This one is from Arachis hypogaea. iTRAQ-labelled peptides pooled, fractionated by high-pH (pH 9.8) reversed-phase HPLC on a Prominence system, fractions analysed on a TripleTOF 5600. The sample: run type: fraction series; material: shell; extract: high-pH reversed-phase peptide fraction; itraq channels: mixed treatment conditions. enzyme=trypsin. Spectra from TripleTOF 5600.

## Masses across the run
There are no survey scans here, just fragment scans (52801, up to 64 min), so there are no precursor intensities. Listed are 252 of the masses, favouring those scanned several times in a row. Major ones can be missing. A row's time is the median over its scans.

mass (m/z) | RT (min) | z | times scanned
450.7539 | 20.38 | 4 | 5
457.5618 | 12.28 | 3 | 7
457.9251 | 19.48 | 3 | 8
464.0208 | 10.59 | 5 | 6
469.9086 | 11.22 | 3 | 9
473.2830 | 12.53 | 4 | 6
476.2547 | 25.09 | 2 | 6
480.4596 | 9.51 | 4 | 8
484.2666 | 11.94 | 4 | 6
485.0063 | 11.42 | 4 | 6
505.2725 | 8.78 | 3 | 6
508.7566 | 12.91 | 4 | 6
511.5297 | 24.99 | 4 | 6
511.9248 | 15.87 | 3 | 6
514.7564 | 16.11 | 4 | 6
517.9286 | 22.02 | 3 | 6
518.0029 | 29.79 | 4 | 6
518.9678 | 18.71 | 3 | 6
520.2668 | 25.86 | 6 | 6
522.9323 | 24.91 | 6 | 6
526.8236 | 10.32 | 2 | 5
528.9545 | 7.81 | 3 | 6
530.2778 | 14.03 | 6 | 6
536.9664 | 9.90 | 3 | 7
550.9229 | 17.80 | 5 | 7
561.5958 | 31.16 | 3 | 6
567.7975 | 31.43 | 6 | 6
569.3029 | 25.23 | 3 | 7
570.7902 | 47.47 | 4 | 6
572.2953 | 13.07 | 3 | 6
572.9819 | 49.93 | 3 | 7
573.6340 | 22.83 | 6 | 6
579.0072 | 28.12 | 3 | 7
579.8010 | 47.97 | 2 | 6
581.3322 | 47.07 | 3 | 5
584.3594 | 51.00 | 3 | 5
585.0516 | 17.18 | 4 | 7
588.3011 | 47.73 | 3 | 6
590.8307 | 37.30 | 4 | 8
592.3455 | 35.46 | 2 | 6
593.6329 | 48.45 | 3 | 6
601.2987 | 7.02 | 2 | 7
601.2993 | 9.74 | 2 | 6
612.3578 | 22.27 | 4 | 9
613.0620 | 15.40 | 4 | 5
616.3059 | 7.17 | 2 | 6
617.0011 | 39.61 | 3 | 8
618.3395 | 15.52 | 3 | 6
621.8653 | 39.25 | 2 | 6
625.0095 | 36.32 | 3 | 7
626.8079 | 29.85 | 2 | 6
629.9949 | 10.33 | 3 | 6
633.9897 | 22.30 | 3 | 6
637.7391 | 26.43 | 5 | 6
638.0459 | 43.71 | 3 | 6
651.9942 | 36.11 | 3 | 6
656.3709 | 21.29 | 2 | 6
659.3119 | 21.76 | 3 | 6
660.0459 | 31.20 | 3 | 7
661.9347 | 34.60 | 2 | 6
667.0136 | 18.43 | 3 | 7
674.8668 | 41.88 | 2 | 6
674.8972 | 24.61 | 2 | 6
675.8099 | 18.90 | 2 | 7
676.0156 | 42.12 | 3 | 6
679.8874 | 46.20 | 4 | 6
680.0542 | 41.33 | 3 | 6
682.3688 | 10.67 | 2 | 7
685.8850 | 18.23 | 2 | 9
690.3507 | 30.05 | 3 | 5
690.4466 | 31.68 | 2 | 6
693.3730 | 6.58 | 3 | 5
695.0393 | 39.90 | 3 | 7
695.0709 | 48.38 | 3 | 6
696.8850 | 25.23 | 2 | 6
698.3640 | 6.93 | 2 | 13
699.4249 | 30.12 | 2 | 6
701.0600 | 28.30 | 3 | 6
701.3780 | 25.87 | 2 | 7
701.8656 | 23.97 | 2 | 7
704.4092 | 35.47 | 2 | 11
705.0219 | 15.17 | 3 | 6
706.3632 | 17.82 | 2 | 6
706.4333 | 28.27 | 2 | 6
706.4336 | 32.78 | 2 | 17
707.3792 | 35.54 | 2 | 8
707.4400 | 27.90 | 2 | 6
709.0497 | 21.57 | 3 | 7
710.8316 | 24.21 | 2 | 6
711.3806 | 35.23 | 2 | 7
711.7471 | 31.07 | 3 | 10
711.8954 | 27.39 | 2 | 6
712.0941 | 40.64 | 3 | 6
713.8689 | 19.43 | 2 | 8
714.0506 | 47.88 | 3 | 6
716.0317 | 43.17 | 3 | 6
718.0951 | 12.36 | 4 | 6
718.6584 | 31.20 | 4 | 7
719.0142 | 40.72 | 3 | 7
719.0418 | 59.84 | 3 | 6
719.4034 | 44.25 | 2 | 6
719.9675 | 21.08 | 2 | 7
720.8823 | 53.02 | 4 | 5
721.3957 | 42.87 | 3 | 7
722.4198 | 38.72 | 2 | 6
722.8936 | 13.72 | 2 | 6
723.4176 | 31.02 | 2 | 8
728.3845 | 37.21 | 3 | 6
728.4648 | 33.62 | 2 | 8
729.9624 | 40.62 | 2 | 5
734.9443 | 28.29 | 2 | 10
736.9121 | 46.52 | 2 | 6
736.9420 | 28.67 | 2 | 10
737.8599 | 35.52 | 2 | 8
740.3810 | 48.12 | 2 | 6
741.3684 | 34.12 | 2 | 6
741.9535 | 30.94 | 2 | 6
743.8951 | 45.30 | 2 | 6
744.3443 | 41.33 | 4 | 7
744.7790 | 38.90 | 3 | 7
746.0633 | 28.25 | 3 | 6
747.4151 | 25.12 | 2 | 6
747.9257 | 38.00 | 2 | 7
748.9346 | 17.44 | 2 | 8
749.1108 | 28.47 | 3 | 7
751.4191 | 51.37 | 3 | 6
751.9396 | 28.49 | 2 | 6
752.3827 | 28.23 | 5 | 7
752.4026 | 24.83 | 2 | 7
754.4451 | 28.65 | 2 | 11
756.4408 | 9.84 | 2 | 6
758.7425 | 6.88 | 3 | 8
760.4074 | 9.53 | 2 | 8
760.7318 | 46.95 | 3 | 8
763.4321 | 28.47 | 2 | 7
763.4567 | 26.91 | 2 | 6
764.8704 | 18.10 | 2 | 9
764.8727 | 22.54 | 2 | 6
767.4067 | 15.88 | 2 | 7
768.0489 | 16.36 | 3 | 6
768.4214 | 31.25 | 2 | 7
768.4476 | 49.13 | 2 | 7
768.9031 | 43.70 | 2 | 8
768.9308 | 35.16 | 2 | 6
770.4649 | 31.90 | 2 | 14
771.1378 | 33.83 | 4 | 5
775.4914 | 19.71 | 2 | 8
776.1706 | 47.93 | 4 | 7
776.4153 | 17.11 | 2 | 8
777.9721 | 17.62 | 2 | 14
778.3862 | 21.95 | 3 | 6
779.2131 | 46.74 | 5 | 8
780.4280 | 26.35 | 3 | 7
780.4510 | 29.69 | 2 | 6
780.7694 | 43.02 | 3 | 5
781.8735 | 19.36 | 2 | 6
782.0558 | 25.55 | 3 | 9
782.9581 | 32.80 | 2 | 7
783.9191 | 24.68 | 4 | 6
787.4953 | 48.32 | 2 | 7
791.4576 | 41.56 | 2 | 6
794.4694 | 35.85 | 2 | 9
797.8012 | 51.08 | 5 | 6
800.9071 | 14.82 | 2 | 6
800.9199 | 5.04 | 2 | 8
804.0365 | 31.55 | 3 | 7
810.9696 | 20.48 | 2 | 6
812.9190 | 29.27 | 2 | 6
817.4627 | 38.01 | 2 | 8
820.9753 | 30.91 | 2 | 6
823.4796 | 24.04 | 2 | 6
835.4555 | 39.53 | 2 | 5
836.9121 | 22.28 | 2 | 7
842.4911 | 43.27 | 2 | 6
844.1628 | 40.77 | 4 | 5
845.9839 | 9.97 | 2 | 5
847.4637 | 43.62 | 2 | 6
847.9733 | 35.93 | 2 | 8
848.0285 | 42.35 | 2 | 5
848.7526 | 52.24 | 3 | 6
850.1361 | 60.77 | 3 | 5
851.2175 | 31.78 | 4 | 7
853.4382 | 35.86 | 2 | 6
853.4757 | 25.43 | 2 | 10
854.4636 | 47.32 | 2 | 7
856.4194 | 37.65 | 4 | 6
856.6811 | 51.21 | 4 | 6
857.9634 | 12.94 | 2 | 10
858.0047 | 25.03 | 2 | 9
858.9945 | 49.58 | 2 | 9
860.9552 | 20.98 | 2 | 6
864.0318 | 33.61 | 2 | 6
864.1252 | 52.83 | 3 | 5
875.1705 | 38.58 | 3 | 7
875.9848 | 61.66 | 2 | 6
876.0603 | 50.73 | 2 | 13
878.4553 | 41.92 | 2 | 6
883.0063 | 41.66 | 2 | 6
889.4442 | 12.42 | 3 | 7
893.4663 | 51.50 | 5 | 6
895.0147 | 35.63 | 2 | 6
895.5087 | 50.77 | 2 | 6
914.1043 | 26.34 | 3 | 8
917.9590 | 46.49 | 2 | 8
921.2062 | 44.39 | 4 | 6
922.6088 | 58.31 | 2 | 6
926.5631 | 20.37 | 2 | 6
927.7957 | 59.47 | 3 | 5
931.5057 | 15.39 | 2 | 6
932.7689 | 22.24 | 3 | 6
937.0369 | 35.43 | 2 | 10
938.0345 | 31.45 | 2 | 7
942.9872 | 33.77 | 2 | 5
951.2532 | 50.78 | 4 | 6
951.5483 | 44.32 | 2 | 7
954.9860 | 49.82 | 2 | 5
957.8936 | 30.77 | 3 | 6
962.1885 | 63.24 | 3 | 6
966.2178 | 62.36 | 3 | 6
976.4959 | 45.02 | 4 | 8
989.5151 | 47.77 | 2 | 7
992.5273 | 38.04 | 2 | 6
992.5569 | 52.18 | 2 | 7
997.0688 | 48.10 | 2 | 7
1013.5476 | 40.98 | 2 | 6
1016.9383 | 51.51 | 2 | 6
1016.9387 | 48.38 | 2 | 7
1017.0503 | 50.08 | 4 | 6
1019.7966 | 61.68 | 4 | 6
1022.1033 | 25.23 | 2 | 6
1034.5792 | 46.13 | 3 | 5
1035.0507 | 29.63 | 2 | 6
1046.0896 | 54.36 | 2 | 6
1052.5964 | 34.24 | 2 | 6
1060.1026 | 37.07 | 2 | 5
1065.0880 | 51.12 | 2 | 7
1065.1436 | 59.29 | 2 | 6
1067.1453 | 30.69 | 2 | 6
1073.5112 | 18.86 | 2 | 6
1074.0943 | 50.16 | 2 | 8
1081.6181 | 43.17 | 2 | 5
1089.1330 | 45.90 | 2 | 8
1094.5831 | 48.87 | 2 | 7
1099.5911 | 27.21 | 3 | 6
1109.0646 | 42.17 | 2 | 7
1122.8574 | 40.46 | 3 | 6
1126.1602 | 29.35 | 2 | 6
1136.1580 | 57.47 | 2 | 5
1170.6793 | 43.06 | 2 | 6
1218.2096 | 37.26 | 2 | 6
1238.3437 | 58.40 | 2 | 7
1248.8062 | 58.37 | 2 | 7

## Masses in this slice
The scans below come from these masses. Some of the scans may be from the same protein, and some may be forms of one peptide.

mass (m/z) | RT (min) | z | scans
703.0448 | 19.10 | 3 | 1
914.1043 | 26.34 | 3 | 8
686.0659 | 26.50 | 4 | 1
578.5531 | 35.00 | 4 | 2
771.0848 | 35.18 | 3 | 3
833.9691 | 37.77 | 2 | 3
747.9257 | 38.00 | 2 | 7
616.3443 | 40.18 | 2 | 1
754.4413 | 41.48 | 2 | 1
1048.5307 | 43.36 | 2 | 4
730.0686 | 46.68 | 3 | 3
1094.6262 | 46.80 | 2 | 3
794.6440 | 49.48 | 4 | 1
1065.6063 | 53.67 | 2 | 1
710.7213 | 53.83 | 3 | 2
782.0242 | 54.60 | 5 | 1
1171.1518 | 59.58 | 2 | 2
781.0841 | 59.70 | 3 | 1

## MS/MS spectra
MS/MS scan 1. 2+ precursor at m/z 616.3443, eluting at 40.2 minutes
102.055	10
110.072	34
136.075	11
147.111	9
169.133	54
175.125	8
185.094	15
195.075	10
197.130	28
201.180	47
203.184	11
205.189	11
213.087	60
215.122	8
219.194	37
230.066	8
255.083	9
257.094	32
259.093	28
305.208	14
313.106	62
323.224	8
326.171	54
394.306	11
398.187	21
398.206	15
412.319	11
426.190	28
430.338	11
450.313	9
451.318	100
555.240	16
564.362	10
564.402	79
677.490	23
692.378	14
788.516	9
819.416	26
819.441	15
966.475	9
Leading candidate: not identified

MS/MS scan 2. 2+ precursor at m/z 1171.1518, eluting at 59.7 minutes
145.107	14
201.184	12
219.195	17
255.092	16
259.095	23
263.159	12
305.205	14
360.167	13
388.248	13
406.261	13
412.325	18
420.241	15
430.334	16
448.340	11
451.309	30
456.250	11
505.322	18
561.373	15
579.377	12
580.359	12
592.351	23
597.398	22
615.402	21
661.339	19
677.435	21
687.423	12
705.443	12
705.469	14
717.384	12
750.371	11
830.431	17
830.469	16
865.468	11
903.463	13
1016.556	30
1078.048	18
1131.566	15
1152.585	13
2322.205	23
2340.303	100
Leading candidate: [iTRAQ8plex]-TVSLPFNFDILEWAAGTR
Estimated probability: 90%
Source protein: Phospholipase A(1) LCAT3 (Ahy_B04g073633, A0A444ZQV9)
Ion assignments: 1016.556 y9+ | 592.351 b3+ | 661.339 y6+ | 505.322 b2+ | 1131.566 y10+ | 903.463 y8+ | 406.261 b1+ | 687.423 b4-H2O+ | 705.443 b4+

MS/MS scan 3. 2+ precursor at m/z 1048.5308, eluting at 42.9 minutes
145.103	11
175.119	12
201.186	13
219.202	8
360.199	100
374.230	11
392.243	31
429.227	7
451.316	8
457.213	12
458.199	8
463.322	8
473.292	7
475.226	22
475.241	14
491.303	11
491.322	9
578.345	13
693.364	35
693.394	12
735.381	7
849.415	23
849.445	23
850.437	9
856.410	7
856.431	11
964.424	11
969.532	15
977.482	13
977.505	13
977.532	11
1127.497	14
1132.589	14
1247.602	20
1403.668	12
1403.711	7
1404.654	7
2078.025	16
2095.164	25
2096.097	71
Leading candidate: [iTRAQ8plex]-SVSDYLYNNFLN[Deamidated]GQR via the M+1 peak
Estimated probability: 90%
Source protein: Acidic endochitinase (DS421_19g668200, A0A6B9VCC1)
Ion assignments: 360.199 y3+ | 693.364 b4+ | 392.243 b1+ | 849.415 y7+ | 475.226 y4+ | 969.532 b6+ | 1132.589 b7+ | 578.345 b3+ | 175.119 y1+ | 457.213 y4-H2O+ | 856.431 b5+ | 491.322 b2+ | 458.199 y4-NH3+ | 463.322 a2+ | 735.381 y6+

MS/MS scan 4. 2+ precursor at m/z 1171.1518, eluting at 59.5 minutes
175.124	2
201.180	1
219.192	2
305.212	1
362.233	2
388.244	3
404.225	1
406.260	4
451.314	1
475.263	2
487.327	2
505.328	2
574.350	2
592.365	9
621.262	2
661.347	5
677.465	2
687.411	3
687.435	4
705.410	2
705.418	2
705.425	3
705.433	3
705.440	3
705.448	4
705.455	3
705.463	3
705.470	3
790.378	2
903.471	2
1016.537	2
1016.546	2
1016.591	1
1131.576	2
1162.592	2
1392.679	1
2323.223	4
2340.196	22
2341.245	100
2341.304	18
The same precursor as scan 2 and at about the same time. Shared peaks include scan 2's b1+, b2+, b3+, b4+, y6+, y8+, y9+ and y10+.
Leading candidate: [iTRAQ8plex]-TVSLPFNFDILEWAAGTR
Estimated probability: 99%
Source protein: Phospholipase A(1) LCAT3 (Ahy_B04g073633, A0A444ZQV9)
Ion assignments: 2341.245 prec+ | 592.365 b3+ | 661.347 y6+ | 406.260 b1+ | 687.435 b4-H2O+ | 705.448 b4+ | 505.328 b2+ | 574.350 b3-H2O+ | 1016.546 y9+ | 790.378 y7+ | 1131.576 y10+ | 903.471 y8+ | 475.263 y5+ | 487.327 b2-H2O+ | 1162.592 prec-NH3++ | 404.225 y4+ | 305.212 tag ion | 1392.679 y12+

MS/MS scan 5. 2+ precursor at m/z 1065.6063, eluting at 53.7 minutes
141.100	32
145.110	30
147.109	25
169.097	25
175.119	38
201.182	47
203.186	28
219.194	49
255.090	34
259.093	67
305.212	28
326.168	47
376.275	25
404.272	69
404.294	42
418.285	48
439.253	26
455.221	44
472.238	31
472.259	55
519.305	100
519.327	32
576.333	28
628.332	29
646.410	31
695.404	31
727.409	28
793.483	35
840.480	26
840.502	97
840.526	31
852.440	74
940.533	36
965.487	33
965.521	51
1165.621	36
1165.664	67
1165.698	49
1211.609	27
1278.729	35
Leading candidate: [iTRAQ8plex]-VDGFEIPLDLVGVPAER
Estimated probability: 99%
Source protein: NAD-dependent epimerase/dehydratase domain-containing protein (Ahy_Scaffold1g107400, A0A444WVP5)
Ion assignments: 519.305 b2+ | 840.502 y8+ | 852.440 b5+ | 1165.664 y11+ | 472.259 y4+ | 965.521 b6+ | 326.168 PLD internal | 455.221 y4-NH3+ | 175.119 y1+ | 1278.729 y12+ | 695.404 y13-H2O++ | 628.332 y6+ | 305.212 tag ion | 576.333 b3+ | 727.409 y7+ | 439.253 IPLD internal | 169.097 PA internal

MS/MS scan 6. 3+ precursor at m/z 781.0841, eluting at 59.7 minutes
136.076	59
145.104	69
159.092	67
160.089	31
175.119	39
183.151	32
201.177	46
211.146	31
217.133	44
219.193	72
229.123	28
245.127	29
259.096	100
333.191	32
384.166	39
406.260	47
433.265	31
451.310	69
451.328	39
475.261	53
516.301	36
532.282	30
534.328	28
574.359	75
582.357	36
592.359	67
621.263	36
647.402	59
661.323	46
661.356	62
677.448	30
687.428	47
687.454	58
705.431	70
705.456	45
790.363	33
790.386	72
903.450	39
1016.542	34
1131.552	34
The same neutral mass as scan 2, at another charge and at about the same time. Recurring here: scan 2's b1+, b3+ and y9+.
Leading candidate: [iTRAQ8plex]-TVSLPFNFDILEWAAGTR
Estimated probability: 90%
Source protein: Phospholipase A(1) LCAT3 (Ahy_B04g073633, A0A444ZQV9)
Ion assignments: 574.359 b3-H2O+ | 790.386 y7+ | 592.359 b3+ | 159.092 Imm-W | 475.261 y5+ | 687.428 b4-H2O+ | 406.260 b1+ | 175.119 y1+ | 621.263 PFNFD internal | 1016.542 y9+ | 333.191 y3+

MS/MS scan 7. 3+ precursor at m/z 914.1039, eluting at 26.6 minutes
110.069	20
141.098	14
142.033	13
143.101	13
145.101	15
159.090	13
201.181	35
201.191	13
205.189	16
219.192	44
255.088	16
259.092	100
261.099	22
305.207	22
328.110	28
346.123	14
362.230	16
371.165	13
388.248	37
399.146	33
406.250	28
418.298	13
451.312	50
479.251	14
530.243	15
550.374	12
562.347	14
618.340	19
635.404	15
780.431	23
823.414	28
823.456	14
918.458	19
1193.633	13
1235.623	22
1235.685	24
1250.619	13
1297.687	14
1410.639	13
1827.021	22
Leading candidate: [iTRAQ8plex]-TPDWNFAGHC[Carbamidomethyl]GPWSPC[Carbamidomethyl]DK[iTRAQ8plex]
Estimated probability: 90%
Source protein: Acidic endochitinase (DS421_19g668200, A0A6B9VCC1)
Ion assignments: 451.312 y1+ | 823.414 y4+ | 110.069 Imm-H | 918.458 b5+ | 618.340 b3+ | 1250.619 y8+ | 1410.639 y9+ | 159.090 Imm-W

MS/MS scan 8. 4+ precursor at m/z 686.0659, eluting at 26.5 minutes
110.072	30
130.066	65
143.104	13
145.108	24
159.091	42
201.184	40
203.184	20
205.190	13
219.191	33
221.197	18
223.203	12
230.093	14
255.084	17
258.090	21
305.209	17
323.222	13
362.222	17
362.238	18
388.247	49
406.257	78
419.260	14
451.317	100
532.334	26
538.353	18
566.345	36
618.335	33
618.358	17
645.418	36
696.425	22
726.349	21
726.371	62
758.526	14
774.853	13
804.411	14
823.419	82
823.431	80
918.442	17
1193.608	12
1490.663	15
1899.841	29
Relative to scan 7, the neutral mass is about 0.94 Da heavier. The peaks in common include that scan's b3+, y1+ and y4+.
Leading candidate: [iTRAQ8plex]-TPDWN[Deamidated]FAGHC[Carbamidomethyl]GPWSPC[Carbamidomethyl]DK[iTRAQ8plex]
Estimated probability: 65%
Could also be: [iTRAQ8plex]-TPDWNFAGHC[Carbamidomethyl]GPWSPC[Carbamidomethyl]DK[iTRAQ8plex] via the M+1 peak (confidence 20%)
The 1 Da shift has two readings: isotope or deamidation.
Source protein: Acidic endochitinase (DS421_19g668200, A0A6B9VCC1)
Ion assignments (first sequence): 451.317 y1+ | 823.431 y4+ | 406.257 b1+ | 726.371 y3+ | 159.091 Imm-W | 566.345 y2+ | 618.335 b3+ | 110.072 Imm-H | 258.090 PC[Carbamidomethyl] internal | 230.093 PC[Carbamidomethyl]-CO internal | 804.411 b4+ | 774.853 b11++ | 1193.608 y7+

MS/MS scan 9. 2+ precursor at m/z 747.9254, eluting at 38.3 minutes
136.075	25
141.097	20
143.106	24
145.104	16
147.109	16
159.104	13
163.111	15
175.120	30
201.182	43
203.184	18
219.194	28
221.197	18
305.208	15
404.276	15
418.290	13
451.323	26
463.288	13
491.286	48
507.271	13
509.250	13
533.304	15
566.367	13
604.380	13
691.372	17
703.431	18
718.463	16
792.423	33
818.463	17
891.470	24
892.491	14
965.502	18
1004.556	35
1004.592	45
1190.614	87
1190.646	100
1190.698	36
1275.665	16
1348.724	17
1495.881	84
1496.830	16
Leading candidate: [iTRAQ8plex]-WLVTASSALSR
Estimated probability: 99%
Source protein: SLH domain-containing protein (Ahy_B05g073956, A0A444YXI4)
Ion assignments: 491.286 b1+ | 1004.556 y10+ | 792.423 y8+ | 175.120 y1+ | 703.431 b3+ | 691.372 y7+ | 533.304 y5+ | 604.380 b2+ | 463.288 a1+

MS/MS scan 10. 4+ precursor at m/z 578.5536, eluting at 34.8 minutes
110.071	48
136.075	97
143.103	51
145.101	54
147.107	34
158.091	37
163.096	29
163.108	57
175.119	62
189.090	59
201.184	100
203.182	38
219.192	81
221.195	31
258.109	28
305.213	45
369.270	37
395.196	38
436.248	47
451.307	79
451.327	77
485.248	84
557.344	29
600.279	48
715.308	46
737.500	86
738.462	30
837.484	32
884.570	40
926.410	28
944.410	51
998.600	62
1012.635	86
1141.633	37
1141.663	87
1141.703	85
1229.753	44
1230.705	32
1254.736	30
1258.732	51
Leading candidate: [iTRAQ8plex]-K[iTRAQ8plex]FQELLQTDDFYR
Estimated probability: 99%
Source protein: ER membrane protein complex subunit 10 (Ahy_B04g073637, A0A444ZQW5)
Ion assignments: 136.075 Imm-Y | 1141.663 b4+ | 1012.635 b3+ | 737.500 b1+ | 485.248 y3+ | 175.119 y1+ | 944.410 y7+ | 600.279 y4+ | 715.308 y5+ | 305.213 tag ion | 884.570 b2+ | 158.091 y1-NH3+ | 926.410 y7-H2O+

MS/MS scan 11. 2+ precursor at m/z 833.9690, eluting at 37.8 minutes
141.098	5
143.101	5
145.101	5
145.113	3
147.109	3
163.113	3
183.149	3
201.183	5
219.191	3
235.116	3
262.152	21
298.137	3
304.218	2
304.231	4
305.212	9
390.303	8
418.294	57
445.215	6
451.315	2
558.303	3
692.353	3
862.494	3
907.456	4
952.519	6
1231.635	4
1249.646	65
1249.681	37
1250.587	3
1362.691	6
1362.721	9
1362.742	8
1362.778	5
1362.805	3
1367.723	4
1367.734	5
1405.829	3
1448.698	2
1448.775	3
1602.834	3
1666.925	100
Leading candidate: [iTRAQ8plex]-LPAEFILTTDSR
Estimated probability: 90%
Source protein: Purple acid phosphatase (Ahy_A08g040208, A0A445BYH7)
Ion assignments: 1666.925 prec+ | 1249.646 y11+ | 418.294 b1+ | 262.152 y2+ | 305.212 tag ion | 390.303 a1+ | 952.519 y8+ | 1231.635 y11-H2O+ | 298.137 PAE internal | 692.353 y6+ | 862.494 b5+

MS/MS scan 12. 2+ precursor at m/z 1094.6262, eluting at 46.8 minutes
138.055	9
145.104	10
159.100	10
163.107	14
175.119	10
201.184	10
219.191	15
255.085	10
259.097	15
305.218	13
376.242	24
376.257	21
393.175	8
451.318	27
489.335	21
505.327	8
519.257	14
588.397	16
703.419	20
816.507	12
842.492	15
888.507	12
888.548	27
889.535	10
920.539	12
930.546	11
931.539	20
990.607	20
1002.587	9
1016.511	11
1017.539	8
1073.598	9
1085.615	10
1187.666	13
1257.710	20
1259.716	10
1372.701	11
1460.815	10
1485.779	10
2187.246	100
Leading candidate: [iTRAQ8plex]-ALVDLDAAVSSPLLTNER
Estimated probability: 99%
Source protein: Purple acid phosphatase (Ahy_A08g040208, A0A445BYH7)
Ion assignments: 376.257 b1+ | 489.335 b2+ | 931.539 b6+ | 703.419 b4+ | 588.397 b3+ | 519.257 y4+ | 816.507 b5+ | 1372.701 y13+ | 1085.615 prec-H2O++ | 175.119 y1+ | 1259.716 b10+ | 1485.779 y14+ | 1002.587 b7+ | 1073.598 b8+

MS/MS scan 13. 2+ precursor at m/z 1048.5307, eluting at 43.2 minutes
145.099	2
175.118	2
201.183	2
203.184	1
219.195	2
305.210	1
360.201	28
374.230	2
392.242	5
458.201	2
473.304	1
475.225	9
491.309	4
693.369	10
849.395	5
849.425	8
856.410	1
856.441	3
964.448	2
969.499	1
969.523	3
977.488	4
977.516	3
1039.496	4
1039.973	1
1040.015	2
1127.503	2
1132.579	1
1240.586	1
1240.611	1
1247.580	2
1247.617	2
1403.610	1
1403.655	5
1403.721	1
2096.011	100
Leading candidate: [iTRAQ8plex]-SVSDYLYNNFLN[Deamidated]GQR via the M+1 peak
Estimated probability: 90%
Source protein: Acidic endochitinase (DS421_19g668200, A0A6B9VCC1)
Ion assignments: 360.201 y3+ | 693.369 b4+ | 475.225 y4+ | 849.425 y7+ | 392.242 b1+ | 491.309 b2+ | 1039.496 prec-NH3++ | 969.523 b6+ | 856.441 b5+ | 175.118 y1+ | 458.201 y4-NH3+ | 473.304 b2-H2O+ | 305.210 tag ion | 1132.579 b7+

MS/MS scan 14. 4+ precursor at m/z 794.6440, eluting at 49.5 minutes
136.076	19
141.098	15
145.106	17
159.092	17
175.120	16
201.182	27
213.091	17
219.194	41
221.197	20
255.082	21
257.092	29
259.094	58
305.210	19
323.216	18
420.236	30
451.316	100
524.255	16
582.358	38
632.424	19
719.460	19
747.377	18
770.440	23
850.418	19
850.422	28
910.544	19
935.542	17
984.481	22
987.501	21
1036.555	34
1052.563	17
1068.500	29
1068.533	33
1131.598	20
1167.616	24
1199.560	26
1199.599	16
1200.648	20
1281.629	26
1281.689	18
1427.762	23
Leading candidate: [iTRAQ8plex]-DSQNTFAMLTTFNEVDM[Oxidation]TNLMK[iTRAQ8plex]
Estimated probability: 85%
Could also be: [iTRAQ8plex]-DSQNTFAM[Oxidation]LTTFNEVDMTNLMK[iTRAQ8plex] (confidence 5%)
Same sequence; the site is what is uncertain.
Source protein: dihydrolipoyllysine-residue succinyltransferase (Ahy_A07g031272, A0A445C3D4)
Ion assignments (first sequence): 451.316 y1+ | 582.358 y2+ | 1068.533 b7+ | 420.236 b1+ | 850.422 b5+ | 1199.560 b8+ | 910.544 y5+

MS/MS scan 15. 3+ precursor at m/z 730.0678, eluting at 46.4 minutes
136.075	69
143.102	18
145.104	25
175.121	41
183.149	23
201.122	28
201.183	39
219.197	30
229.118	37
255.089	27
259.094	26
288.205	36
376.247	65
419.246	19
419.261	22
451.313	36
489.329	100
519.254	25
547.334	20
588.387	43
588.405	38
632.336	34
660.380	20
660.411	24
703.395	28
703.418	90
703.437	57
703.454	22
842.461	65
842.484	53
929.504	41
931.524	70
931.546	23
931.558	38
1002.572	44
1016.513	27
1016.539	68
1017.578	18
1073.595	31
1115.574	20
Same neutral mass as scan 12, in a different charge state and at about the same time. Shared peaks include that scan's b1+, b2+, b3+, b6+, b7+, b8+, y1+ and y4+.
Leading candidate: [iTRAQ8plex]-ALVDLDAAVSSPLLTNER
Estimated probability: 99%
Source protein: Purple acid phosphatase (Ahy_A08g040208, A0A445BYH7)
Ion assignments: 489.329 b2+ | 1016.539 y9+ | 376.247 b1+ | 703.437 b4+ | 842.484 y7+ | 1002.572 b7+ | 175.121 y1+ | 929.504 y8+ | 588.405 b3+ | 229.118 DL internal | 632.336 y5+ | 1073.595 b8+ | 201.122 DL-CO internal | 519.254 y4+ | 931.546 b6+

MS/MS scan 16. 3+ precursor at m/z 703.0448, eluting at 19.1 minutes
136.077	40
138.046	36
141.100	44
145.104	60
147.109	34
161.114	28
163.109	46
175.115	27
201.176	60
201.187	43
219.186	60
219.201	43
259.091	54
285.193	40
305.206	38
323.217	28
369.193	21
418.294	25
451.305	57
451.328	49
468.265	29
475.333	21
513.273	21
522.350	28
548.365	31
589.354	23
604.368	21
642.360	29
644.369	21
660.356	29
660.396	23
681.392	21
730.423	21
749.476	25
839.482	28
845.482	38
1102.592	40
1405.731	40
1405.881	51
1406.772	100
Leading candidate: none found

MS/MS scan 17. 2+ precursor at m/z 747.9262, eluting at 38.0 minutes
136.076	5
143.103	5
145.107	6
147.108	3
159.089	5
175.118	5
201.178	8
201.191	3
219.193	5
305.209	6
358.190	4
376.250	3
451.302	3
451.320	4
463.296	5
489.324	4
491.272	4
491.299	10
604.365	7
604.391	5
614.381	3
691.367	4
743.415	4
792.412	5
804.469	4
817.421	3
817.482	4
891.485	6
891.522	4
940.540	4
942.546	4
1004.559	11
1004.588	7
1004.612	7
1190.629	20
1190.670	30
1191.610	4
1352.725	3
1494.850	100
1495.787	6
Same precursor as scan 9 and at about the same time. Shared peaks include scan 9's b2+, y1+, y7+, y8+ and y10+.
Leading candidate: [iTRAQ8plex]-WLVTASSALSR
Estimated probability: 99%
Source protein: SLH domain-containing protein (Ahy_B05g073956, A0A444YXI4)
Ion assignments: 1494.850 prec+ | 1004.559 y10+ | 491.299 b1+ | 604.365 b2+ | 305.209 tag ion | 891.485 y9+ | 175.118 y1+ | 463.296 a1+ | 792.412 y8+ | 159.089 Imm-W | 691.367 y7+ | 804.469 b4+

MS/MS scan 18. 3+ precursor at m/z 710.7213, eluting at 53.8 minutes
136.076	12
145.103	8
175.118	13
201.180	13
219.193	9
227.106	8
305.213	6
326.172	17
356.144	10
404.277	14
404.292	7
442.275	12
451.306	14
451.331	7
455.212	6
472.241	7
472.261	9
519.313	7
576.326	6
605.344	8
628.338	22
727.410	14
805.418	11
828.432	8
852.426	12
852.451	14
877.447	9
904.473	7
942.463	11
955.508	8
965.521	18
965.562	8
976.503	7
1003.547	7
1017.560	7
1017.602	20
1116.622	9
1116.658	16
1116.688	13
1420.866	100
Same neutral mass as scan 5, at another charge and at about the same time. Shared peaks include that scan's b2+, b3+, b5+, b6+, y1+, y4+, y6+ and y7+.
Leading candidate: [iTRAQ8plex]-VDGFEIPLDLVGVPAER
Estimated probability: 99%
Source protein: NAD-dependent epimerase/dehydratase domain-containing protein (Ahy_Scaffold1g107400, A0A444WVP5)
Ion assignments: 628.338 y6+ | 965.521 b6+ | 326.172 PLD internal | 727.410 y7+ | 404.277 b1+ | 852.451 b5+ | 175.118 y1+ | 472.261 y4+ | 955.508 y9+ | 519.313 b2+ | 576.326 b3+ | 305.213 tag ion

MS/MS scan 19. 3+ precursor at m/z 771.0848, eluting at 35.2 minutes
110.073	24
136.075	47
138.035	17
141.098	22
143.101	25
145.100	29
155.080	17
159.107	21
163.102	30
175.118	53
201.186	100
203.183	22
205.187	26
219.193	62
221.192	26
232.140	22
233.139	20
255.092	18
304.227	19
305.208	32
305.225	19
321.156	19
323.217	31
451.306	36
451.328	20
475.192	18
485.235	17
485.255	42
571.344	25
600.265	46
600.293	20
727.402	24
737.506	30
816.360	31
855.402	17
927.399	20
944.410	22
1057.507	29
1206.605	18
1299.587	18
Same neutral mass as scan 10, in a different charge state and at about the same time. Recurring here: that scan's b1+, y1+, y3+ and y7+.
Leading candidate: [iTRAQ8plex]-K[iTRAQ8plex]FQELLQTDDFYR
Estimated probability: 99%
Source protein: ER membrane protein complex subunit 10 (Ahy_B04g073637, A0A444ZQW5)
Ion assignments: 175.118 y1+ | 136.075 Imm-Y | 485.255 y3+ | 816.360 y6+ | 737.506 b1+ | 1057.507 y8+ | 571.344 b4++ | 944.410 y7+ | 927.399 y7-NH3+ | 321.156 y2-NH3+

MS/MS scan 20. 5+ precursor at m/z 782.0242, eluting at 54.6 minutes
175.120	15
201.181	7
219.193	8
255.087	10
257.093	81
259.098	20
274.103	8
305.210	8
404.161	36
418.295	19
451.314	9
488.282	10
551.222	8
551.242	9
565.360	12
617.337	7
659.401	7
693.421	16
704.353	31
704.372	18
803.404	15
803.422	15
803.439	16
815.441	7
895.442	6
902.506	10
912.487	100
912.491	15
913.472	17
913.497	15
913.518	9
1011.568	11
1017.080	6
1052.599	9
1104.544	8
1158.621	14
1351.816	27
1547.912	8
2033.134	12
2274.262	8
Leading candidate: [iTRAQ8plex]-LFQPEK[iTRAQ8plex]PVTNAQAAVALATGDASDVVSEELAR
Estimated probability: 90%
Source protein: SLH domain-containing protein (Ahy_B05g073956, A0A444YXI4)
Ion assignments: 704.353 y6+ | 1351.816 b6+ | 418.295 b1+ | 693.421 b3+ | 175.120 y1+ | 803.422 y7+ | 2033.134 b13+ | 565.360 b2+ | 488.282 y4+ | 902.506 y8+ | 1052.599 b14++ | 2274.262 b16+ | 1104.544 y10+ | 305.210 tag ion | 274.103 TGD internal | 1547.912 b8+ | 659.401 PEK[iTRAQ8plex] internal | 1017.080 b13++

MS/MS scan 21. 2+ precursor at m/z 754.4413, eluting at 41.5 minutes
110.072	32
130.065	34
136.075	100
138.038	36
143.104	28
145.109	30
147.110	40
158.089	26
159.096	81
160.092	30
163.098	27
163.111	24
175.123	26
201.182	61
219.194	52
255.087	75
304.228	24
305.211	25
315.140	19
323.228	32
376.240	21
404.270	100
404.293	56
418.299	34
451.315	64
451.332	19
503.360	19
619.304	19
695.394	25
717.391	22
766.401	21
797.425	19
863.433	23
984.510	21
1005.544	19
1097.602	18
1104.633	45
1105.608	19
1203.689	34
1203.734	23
Leading candidate: unknown

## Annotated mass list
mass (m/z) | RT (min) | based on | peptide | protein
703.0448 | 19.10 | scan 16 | unknown | -
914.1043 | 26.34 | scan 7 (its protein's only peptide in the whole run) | [iTRAQ8plex]-TPDWNFAGHC[Carbamidomethyl]GPWSPC[Carbamidomethyl]DK[iTRAQ8plex] | Acidic endochitinase (A0A6B9VCC1) (rests on one peptide)
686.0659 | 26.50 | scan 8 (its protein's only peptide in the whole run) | [iTRAQ8plex]-TPDWN[Deamidated]FAGHC[Carbamidomethyl]GPWSPC[Carbamidomethyl]DK[iTRAQ8plex] (uncertain) | Acidic endochitinase (A0A6B9VCC1) (rests on one peptide)
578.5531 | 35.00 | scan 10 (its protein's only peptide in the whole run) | [iTRAQ8plex]-K[iTRAQ8plex]FQELLQTDDFYR | ER membrane protein complex subunit 10 (A0A444ZQW5) (rests on one peptide)
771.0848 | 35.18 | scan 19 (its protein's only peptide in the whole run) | [iTRAQ8plex]-K[iTRAQ8plex]FQELLQTDDFYR | ER membrane protein complex subunit 10 (A0A444ZQW5) (rests on one peptide)
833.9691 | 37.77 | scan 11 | [iTRAQ8plex]-LPAEFILTTDSR | Purple acid phosphatase (A0A445BYH7)
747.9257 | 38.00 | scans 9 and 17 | [iTRAQ8plex]-WLVTASSALSR | SLH domain-containing protein (A0A444YXI4)
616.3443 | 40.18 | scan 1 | unknown | -
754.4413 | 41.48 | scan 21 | unknown | -
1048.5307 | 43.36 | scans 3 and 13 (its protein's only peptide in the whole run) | [iTRAQ8plex]-SVSDYLYNNFLN[Deamidated]GQR via the M+1 peak | Acidic endochitinase (A0A6B9VCC1) (rests on one peptide)
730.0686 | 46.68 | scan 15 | [iTRAQ8plex]-ALVDLDAAVSSPLLTNER | Purple acid phosphatase (A0A445BYH7)
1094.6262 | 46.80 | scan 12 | [iTRAQ8plex]-ALVDLDAAVSSPLLTNER | Purple acid phosphatase (A0A445BYH7)
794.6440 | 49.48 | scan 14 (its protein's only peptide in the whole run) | [iTRAQ8plex]-DSQNTFAMLTTFNEVDM[Oxidation]TNLMK[iTRAQ8plex] (site uncertain) | dihydrolipoyllysine-residue succinyltransferase (A0A445C3D4) (rests on one peptide)
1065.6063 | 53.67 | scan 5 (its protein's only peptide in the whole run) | [iTRAQ8plex]-VDGFEIPLDLVGVPAER | NAD-dependent epimerase/dehydratase domain-containing protein (A0A444WVP5) (rests on one peptide)
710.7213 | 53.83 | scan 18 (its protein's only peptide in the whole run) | [iTRAQ8plex]-VDGFEIPLDLVGVPAER | NAD-dependent epimerase/dehydratase domain-containing protein (A0A444WVP5) (rests on one peptide)
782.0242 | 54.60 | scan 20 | [iTRAQ8plex]-LFQPEK[iTRAQ8plex]PVTNAQAAVALATGDASDVVSEELAR | SLH domain-containing protein (A0A444YXI4)
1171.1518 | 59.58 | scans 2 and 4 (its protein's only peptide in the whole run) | [iTRAQ8plex]-TVSLPFNFDILEWAAGTR | Phospholipase A(1) LCAT3 (A0A444ZQV9) (rests on one peptide)
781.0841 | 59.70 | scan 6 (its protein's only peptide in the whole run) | [iTRAQ8plex]-TVSLPFNFDILEWAAGTR | Phospholipase A(1) LCAT3 (A0A444ZQV9) (rests on one peptide)

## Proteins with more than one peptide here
- Scans 3, 7, 8 and 13: 2 peptides of Acidic endochitinase (DS421_19g668200, A0A6B9VCC1). These scans cover residues 70-87 and 123-137 of its 339 residues.
- Scans 9, 17 and 20: 2 peptides of SLH domain-containing protein (Ahy_B05g073956, A0A444YXI4). These scans cover residues 467-477 and 613-644 of its 950 residues.
- Scans 11, 12 and 15: 2 peptides of Purple acid phosphatase (Ahy_A08g040208, A0A445BYH7). These scans cover residues 666-677 and 1430-1447 of its 1864 residues.